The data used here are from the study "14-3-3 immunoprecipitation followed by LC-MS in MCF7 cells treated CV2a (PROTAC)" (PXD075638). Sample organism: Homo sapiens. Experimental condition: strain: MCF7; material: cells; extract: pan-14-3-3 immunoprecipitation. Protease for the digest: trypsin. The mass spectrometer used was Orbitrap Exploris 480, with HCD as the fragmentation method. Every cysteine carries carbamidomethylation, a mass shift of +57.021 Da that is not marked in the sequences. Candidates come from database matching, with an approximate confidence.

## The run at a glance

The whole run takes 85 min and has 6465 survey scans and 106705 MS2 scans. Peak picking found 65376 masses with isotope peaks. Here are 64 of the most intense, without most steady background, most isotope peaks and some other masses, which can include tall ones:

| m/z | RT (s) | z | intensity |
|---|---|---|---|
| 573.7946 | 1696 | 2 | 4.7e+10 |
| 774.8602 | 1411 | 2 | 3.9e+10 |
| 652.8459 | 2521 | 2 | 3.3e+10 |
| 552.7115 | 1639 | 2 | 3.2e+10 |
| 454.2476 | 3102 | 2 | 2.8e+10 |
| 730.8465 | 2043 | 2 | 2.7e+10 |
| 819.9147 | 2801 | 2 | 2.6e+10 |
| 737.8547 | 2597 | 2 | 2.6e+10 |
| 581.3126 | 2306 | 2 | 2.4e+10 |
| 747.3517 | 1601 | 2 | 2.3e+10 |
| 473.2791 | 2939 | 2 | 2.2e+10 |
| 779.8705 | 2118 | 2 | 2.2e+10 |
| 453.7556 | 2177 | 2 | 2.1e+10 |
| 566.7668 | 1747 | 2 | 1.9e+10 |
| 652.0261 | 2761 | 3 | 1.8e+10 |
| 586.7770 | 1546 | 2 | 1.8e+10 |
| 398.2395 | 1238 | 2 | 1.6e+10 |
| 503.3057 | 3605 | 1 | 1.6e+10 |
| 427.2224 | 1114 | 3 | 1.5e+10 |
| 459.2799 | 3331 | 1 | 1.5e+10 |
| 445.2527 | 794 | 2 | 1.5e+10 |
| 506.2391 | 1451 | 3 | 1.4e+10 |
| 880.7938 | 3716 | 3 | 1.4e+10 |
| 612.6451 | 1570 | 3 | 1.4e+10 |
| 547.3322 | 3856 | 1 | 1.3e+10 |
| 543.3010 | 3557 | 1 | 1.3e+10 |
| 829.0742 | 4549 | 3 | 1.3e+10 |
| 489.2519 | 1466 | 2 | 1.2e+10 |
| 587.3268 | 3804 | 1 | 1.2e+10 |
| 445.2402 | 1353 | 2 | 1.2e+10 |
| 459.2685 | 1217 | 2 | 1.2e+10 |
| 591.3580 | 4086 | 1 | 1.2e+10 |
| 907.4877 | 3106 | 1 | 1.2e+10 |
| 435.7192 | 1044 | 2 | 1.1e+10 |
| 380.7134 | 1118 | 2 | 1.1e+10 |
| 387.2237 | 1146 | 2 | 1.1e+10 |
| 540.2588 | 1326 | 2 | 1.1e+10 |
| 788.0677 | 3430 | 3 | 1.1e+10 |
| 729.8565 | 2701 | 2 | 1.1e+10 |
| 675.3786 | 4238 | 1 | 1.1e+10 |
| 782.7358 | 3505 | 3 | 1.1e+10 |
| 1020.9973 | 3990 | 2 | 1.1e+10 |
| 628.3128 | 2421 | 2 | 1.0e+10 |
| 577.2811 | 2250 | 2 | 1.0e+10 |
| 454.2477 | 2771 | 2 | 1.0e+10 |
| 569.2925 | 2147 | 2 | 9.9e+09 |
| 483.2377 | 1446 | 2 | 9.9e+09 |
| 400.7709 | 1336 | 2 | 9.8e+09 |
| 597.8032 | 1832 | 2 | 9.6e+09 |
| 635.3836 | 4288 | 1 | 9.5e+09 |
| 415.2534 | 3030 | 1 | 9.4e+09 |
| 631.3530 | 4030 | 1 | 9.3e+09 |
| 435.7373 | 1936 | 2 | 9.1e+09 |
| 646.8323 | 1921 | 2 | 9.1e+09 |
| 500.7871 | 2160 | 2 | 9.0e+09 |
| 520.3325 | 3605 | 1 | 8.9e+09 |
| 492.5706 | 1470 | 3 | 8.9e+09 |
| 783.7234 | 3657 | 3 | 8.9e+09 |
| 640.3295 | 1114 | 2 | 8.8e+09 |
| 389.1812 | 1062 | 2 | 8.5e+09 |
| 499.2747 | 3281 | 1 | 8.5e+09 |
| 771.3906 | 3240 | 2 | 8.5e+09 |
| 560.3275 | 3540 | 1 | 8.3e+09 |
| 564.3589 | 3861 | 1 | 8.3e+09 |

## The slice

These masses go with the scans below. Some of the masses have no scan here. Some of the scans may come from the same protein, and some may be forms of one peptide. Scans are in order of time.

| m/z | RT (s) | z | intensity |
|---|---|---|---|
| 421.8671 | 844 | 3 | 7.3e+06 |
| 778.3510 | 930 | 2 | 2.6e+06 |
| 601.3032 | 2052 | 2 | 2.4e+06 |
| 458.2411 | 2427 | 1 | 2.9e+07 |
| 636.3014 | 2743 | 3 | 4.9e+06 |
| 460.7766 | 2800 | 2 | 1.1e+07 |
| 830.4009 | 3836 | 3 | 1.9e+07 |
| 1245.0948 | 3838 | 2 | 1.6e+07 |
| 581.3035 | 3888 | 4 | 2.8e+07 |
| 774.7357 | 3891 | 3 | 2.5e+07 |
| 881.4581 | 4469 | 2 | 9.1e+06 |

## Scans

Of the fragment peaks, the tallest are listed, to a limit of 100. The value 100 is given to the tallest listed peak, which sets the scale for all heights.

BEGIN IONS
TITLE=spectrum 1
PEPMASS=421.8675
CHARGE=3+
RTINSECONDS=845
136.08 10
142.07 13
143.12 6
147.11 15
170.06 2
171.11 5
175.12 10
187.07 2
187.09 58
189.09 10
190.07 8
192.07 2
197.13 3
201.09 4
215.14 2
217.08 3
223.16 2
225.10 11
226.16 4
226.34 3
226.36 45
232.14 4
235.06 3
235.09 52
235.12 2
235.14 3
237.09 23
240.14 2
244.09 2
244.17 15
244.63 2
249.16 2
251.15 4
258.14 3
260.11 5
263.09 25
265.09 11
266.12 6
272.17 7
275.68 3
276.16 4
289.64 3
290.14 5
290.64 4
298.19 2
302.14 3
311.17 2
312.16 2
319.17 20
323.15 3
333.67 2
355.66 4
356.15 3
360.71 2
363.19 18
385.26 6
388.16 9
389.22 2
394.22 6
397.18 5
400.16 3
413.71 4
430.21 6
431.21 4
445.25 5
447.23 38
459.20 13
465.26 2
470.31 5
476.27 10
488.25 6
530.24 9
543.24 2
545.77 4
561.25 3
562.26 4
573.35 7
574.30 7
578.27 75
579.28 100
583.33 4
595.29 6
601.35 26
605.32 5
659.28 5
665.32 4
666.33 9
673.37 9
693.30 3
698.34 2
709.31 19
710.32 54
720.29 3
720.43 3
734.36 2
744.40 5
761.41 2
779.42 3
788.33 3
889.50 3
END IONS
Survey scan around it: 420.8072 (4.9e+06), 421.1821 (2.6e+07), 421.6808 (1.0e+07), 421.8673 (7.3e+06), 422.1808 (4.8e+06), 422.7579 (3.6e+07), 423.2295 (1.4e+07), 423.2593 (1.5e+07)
Ranked matches:
#1 SHYAAEEISEK (prob. 90%)
From: Spectrin beta chain, non-erythrocytic 2 (SPTBN2, O15020)
Annotation: 136.08 imm(Y), 147.11 y(1), 225.10 b(2), 258.14 y(2)-H2O, 276.16 y(2), 363.19 y(3), 388.16 b(3), 430.21 y(8)-NH3++, 431.21 a(4), 459.20 b(4), 476.27 y(4), 530.24 b(5), 605.32 y(5), 659.28 b(6), 734.36 y(6), 788.33 b(7)
Likely co-fragmented peptide: MMMQSGR, 2+, precursor 420.68. Ions: 175.12 y(1), 232.14 y(2), 263.09 b(2), 319.17 y(3), 447.23 y(4), 578.27 y(5), 709.31 y(6)

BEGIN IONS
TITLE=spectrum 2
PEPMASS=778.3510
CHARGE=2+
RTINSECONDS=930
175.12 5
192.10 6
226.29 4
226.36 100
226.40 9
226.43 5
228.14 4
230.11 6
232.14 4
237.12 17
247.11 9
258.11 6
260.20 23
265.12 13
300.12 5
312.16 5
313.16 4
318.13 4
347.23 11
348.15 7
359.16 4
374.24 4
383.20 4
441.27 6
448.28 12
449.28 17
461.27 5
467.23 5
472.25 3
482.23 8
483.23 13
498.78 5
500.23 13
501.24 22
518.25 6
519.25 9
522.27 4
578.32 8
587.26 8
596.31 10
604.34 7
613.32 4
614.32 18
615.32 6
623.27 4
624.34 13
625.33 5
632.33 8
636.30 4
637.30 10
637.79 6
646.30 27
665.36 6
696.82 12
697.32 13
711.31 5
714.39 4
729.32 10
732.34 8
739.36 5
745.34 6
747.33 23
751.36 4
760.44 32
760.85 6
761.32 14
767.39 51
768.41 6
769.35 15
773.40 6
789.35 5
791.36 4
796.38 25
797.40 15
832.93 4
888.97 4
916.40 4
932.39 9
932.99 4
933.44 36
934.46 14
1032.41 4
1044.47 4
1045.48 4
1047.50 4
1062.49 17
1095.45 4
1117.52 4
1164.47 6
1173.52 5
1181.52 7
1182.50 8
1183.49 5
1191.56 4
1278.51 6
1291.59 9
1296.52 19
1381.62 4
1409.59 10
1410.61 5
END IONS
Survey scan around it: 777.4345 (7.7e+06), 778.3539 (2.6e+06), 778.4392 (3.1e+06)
Ranked matches:
#1 YTTQEHGDYSNIK (prob. 90%)
From: Spermatogenesis-associated protein 13 (SPATA13, Q96N96)
Annotation: 237.12 a(2), 247.11 b(2)-H2O, 260.20 y(2), 265.12 b(2), 348.15 b(3)-H2O, 359.16 internal TQE, 374.24 y(3), 461.27 y(4), 467.23 y(8)++, 587.26 y(10)-NH3++, 623.27 b(5), 624.34 y(5), 637.30 y(11)-H2O++, 637.79 y(11)-NH3++, 646.30 y(11)++, 696.82 y(12)++, 697.32 y(12)++ isotope, 739.36 y(6), 769.35 parent-H2O++, 796.38 y(7), 916.40 y(8)-NH3, 932.39 b(8), 933.44 y(8), 1044.47 y(9)-H2O, 1045.48 y(9)-H2O isotope, 1062.49 y(9), 1095.45 b(9), 1164.47 b(10)-H2O, 1173.52 y(10)-NH3, 1278.51 b(11)-H2O, 1291.59 y(11), 1296.52 b(11), 1409.59 b(12)

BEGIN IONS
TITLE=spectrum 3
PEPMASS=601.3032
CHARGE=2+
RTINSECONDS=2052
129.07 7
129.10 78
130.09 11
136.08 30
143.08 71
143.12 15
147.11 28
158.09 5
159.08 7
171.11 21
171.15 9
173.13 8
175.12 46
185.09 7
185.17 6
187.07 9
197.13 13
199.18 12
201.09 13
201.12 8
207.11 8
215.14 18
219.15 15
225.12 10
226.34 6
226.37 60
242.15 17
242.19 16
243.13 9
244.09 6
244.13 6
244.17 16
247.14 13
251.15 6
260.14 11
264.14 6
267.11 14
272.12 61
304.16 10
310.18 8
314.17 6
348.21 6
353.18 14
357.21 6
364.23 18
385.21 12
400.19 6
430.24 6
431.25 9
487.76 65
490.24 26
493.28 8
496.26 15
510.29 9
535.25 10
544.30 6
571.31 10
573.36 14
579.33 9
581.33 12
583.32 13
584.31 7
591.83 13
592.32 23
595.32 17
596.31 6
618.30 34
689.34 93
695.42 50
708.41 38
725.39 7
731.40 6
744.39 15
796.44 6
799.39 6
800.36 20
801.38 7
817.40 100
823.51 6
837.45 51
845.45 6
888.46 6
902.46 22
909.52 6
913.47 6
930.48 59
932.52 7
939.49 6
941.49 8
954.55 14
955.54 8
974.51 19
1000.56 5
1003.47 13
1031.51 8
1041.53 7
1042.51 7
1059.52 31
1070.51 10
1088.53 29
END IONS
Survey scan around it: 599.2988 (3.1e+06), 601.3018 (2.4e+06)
Ranked matches:
#1 AAELQAQWER (prob. 99%)
From: Spectrin beta chain, non-erythrocytic 2 (SPTBN2, O15020)
Annotation: 143.08 b(2), 158.09 y(1)-NH3, 175.12 y(1), 244.13 a(3), 272.12 b(3), 304.16 y(2), 314.17 internal AEL, 357.21 a(4), 385.21 b(4), 400.19 y(6)-H2O++, 490.24 y(3), 584.31 b(6), 618.30 y(4), 689.34 y(5), 799.39 y(6)-H2O, 817.40 y(6), 930.48 y(7), 1041.53 y(8)-H2O, 1059.52 y(8)

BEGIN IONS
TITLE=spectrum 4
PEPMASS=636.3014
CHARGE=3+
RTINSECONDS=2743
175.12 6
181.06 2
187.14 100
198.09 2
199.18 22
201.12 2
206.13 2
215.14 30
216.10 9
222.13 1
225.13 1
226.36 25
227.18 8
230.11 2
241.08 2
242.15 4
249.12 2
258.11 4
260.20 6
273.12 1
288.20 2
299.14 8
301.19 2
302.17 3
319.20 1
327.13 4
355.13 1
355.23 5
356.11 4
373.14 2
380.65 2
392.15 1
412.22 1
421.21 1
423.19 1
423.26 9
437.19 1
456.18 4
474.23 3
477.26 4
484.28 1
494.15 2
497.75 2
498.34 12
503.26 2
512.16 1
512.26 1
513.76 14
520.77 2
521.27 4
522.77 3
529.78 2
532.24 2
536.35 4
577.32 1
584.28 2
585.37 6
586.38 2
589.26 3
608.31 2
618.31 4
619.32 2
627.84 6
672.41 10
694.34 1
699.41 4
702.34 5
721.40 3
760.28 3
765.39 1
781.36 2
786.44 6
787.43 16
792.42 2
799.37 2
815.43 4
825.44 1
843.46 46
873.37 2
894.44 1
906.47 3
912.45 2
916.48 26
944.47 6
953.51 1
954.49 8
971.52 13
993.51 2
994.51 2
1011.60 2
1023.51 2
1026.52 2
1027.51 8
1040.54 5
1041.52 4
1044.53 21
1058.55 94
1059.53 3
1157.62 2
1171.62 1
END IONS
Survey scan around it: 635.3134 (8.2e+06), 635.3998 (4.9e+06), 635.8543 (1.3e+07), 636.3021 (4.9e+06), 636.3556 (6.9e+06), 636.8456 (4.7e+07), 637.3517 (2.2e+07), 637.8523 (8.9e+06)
Ranked matches:
#1 CNAHYNLQNAFNLAEK (prob. 35%)
#2 anything else (prob. 65%)
From: Spectrin beta chain, non-erythrocytic 2 (SPTBN2, O15020), if the peptide is right
Annotation: 222.13 y(4)-NH3++, 380.65 b(6)++, 437.19 b(7)++, 721.40 y(6), 760.28 b(6), 792.42 y(7), 873.37 b(7), 906.47 y(8)
Likely co-fragmented peptide: LLQEDSSPLLR, 2+, precursor 635.85. Ions: 175.12 y(1), 227.18 b(2), 288.20 y(2), 355.23 b(3), 484.28 b(4), 498.34 y(4), 585.37 y(5), 672.41 y(6), 787.43 y(7), 916.48 y(8), 1044.53 y(9), 1157.62 y(10)

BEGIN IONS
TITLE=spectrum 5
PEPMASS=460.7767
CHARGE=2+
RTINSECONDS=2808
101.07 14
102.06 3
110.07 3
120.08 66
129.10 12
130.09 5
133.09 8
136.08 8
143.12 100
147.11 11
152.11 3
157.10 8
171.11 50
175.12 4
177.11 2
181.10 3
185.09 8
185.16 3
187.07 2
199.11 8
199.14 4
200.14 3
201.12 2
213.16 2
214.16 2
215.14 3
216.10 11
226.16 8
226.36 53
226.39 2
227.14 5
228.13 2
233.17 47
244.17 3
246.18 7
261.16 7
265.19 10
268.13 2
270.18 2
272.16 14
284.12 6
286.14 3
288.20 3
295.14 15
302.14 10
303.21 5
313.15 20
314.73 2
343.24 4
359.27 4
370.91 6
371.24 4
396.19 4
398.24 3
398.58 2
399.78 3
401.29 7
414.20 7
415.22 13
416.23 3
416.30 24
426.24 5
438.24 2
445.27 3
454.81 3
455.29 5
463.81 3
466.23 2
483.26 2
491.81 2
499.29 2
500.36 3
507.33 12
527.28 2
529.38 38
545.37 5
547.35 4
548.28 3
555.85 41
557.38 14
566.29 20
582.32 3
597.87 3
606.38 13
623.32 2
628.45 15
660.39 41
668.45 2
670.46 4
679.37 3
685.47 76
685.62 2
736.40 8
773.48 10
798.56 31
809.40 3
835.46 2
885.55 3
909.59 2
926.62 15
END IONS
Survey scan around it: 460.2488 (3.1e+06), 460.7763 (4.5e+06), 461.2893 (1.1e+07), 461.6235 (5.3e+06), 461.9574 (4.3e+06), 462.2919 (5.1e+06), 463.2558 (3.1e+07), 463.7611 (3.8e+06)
Ranked matches:
#1 FIDSVLVK (prob. 80%)
#2 anything else (prob. 20%)
From: TOM1-like protein 2 (TOM1L2, Q6ZVM7), if the peptide is right
Annotation: 120.08 imm(F), 129.10 y(1)-H2O, 130.09 y(1)-NH3, 147.11 y(1), 233.17 a(2), 246.18 y(2), 261.16 b(2), 359.27 y(3), 545.37 y(5), 660.39 y(6), 773.48 y(7)

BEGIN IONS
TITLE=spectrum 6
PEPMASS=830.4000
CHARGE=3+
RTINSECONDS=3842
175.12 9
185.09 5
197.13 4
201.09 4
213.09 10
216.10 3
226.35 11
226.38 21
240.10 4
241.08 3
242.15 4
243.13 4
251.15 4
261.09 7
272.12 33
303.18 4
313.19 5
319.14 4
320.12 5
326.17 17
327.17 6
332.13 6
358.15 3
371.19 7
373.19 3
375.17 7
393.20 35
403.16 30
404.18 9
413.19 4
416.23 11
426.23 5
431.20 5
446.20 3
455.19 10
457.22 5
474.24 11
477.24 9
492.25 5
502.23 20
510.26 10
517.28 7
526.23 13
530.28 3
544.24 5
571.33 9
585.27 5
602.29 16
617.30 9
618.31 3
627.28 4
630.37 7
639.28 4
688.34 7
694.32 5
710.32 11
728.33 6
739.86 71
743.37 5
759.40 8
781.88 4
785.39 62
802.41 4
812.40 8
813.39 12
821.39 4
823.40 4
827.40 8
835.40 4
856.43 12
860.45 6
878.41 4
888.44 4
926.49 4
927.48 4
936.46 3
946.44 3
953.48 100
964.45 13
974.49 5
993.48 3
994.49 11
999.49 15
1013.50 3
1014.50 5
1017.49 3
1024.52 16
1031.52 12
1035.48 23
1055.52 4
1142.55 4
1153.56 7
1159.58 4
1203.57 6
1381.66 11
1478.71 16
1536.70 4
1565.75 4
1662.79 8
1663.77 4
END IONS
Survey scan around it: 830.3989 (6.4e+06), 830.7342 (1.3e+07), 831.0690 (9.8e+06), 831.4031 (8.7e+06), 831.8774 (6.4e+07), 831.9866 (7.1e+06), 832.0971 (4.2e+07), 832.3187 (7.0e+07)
Ranked matches:
#1 AAEMVPDLPSPPMEAPAPASNPSGR (prob. 99%)
From: TOM1-like protein 2 (TOM1L2, Q6ZVM7)
Annotation: 175.12 y(1), 185.09 internal PS, 197.13 internal VP, 201.09 internal AE, 213.09 internal PD, 261.09 internal EM, 272.12 b(3), 326.17 internal PDL, 327.17 internal APAS, 332.13 internal AEM, 358.15 internal PME, 375.17 a(4), 393.20 y(8)++, 403.16 b(4), 413.19 internal SPPM, 416.23 y(4), 431.20 internal AEMV, 455.19 internal PPME, 457.22 internal EMVP, 474.24 a(5), 477.24 y(10)++, 502.23 b(5), 510.26 internal PDLPS, 526.23 internal PPMEA, 617.30 y(6), 639.28 internal PSPPME, 688.34 y(7), 739.86 y(15)++, 785.39 y(8), 827.40 b(8), 856.43 y(9), 888.44 y(18)++, 936.46 y(10)-NH3, 953.48 y(10), 994.49 y(20)++, 1024.52 y(11), 1153.56 y(12), 1381.66 y(14), 1478.71 y(15), 1536.70 b(15), 1565.75 y(16), 1662.79 y(17)

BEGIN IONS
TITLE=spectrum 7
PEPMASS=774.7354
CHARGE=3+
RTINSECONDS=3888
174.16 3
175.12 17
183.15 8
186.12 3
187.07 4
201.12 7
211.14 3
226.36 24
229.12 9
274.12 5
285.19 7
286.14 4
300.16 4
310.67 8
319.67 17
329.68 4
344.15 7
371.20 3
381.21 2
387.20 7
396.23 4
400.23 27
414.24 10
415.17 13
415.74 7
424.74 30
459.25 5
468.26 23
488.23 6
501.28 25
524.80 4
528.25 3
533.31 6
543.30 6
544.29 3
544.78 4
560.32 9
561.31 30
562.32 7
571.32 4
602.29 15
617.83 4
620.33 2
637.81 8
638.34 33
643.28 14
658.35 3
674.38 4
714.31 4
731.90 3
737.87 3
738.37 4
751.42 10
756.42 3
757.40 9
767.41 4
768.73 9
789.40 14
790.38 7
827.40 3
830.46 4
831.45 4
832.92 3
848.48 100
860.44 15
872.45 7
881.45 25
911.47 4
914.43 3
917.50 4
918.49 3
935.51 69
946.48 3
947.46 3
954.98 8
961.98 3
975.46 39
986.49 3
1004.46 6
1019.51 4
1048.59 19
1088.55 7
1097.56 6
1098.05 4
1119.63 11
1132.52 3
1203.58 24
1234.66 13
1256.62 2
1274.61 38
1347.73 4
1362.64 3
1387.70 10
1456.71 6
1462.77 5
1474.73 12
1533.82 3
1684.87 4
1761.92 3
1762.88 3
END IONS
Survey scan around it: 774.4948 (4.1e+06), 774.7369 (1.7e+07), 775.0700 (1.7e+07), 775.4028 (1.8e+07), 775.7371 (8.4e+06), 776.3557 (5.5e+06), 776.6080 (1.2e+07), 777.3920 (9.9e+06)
Ranked matches:
#1 KGVEFPMADLDALSPIHTPQR (prob. 99%)
From: TOM1-like protein 2 (TOM1L2, Q6ZVM7)
Annotation: 175.12 y(1), 183.15 internal PI-CO, 186.12 b(2), 187.07 internal AD, 201.12 internal LS, 211.14 internal PI, 285.19 b(3), 286.14 internal GVE, 300.16 internal ADL, 310.67 y(5)-H2O++, 319.67 y(5)++, 329.68 b(6)++, 344.15 internal DLD, 396.23 b(4)-H2O, 400.23 y(3), 414.24 b(4), 415.74 y(7)-H2O++, 424.74 y(7)++, 459.25 y(8)-H2O++, 468.26 y(8)++, 488.23 b(9)++, 501.28 y(4), 524.80 y(9)++, 528.25 internal PMADL, 533.31 a(5), 543.30 b(5)-H2O, 544.78 b(10)++, 560.32 y(10)++, 561.31 b(5), 602.29 b(11)++, 617.83 y(11)++, 620.33 y(5)-H2O, 637.81 b(12)++, 638.34 y(5), 643.28 internal PMADLD, 658.35 b(6), 674.38 y(12)++, 737.87 b(14)++, 738.37 b(14)++ isotope, 751.42 y(6), 767.41 y(14)++, 768.73 parent-H2O+++, 789.40 b(7), 830.46 y(7)-H2O, 831.45 y(7)-NH3, 832.92 y(15)++, 848.48 y(7), 860.44 b(8), 872.45 y(16)-H2O++, 881.45 y(16)++, 911.47 b(17)++, 917.50 y(8)-H2O, 918.49 y(8)-NH3, 935.51 y(8), 946.48 y(17)-NH3++, 947.46 a(9), 954.98 y(17)++, 975.46 b(9), 1019.51 y(18)++, 1048.59 y(9), 1088.55 b(10), 1097.56 y(20)++, 1119.63 y(10), 1203.58 b(11), 1234.66 y(11), 1274.61 b(12), 1347.73 y(12), 1387.70 b(13), 1456.71 b(14)-H2O, 1462.77 y(13), 1474.73 b(14), 1533.82 y(14), 1684.87 b(16)

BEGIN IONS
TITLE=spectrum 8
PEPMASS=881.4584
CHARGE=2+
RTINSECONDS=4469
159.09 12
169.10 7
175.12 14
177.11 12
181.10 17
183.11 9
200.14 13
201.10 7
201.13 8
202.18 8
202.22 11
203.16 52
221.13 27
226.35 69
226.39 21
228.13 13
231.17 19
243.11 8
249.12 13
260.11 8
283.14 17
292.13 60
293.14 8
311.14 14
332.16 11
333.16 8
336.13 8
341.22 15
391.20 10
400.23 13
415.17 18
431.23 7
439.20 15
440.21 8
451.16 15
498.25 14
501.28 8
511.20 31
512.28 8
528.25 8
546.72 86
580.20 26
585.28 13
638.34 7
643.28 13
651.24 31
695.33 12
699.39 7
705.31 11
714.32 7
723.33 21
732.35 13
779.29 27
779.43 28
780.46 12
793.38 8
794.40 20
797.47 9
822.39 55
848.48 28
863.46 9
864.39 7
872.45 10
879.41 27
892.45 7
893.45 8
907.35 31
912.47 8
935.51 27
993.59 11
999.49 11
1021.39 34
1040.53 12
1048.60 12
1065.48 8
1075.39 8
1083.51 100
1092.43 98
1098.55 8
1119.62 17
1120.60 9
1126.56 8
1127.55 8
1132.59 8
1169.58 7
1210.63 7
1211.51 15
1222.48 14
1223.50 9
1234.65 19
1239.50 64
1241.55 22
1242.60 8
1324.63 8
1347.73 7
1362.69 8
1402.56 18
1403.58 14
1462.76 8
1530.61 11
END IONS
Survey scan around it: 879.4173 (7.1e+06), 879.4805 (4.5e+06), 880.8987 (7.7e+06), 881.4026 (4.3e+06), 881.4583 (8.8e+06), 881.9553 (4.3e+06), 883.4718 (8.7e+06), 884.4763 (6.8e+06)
Compared with scan 7, this peptide measures about 560.28 Da lighter. The peaks in common include scan 7's y(5), y(7), y(8), y(9), y(10), y(11), y(12) and y(13). Shifted by that mass: scan 7's b(10) to 528.25 (b(5) here), b(12) to 714.32 (b(7) here).
Ranked matches:
#1 PMADLDALSPIHTPQR (prob. 90%)
From: TOM1-like protein 2 (TOM1L2, Q6ZVM7)
Annotation: 175.12 y(1), 201.10 a(2), 400.23 y(3), 415.17 b(4), 501.28 y(4), 528.25 b(5), 638.34 y(5), 643.28 b(6), 714.32 b(7), 794.40 b(15)++, 848.48 y(7), 872.45 parent-H2O++, 935.51 y(8), 1048.60 y(9), 1119.62 y(10), 1234.65 y(11), 1347.73 y(12), 1362.69 b(13), 1462.76 y(13)

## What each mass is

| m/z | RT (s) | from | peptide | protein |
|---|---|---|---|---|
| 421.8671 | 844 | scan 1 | SHYAAEEISEK | SPTBN2 |
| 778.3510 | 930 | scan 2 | YTTQEHGDYSNIK | SPATA13 |
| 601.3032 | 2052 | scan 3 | AAELQAQWER | SPTBN2 |
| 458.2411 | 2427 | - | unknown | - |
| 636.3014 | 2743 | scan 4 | CNAHYNLQNAFNLAEK (only a guess) | SPTBN2, if the peptide is right |
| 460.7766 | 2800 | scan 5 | FIDSVLVK (uncertain) | TOM1L2, if the peptide is right |
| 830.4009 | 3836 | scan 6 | AAEMVPDLPSPPMEAPAPASNPSGR | TOM1L2 |
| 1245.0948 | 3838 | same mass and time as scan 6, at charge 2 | AAEMVPDLPSPPMEAPAPASNPSGR | TOM1L2 |
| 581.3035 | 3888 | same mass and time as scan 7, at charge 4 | KGVEFPMADLDALSPIHTPQR | TOM1L2 |
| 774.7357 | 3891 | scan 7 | KGVEFPMADLDALSPIHTPQR | TOM1L2 |
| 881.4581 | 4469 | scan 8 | PMADLDALSPIHTPQR | TOM1L2 |

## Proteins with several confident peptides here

- Scans 1 and 3: 2 peptides of Spectrin beta chain, non-erythrocytic 2 (SPTBN2, O15020). These scans cover residues 722-731 and 1977-1987 of its 2390 residues. Scan 4 may belong here too.
- Scans 6, 7 and 8: 3 peptides of TOM1-like protein 2 (TOM1L2, Q6ZVM7). These scans cover residues 147-167 and 470-494 of its 507 residues. Scan 5 may belong here too.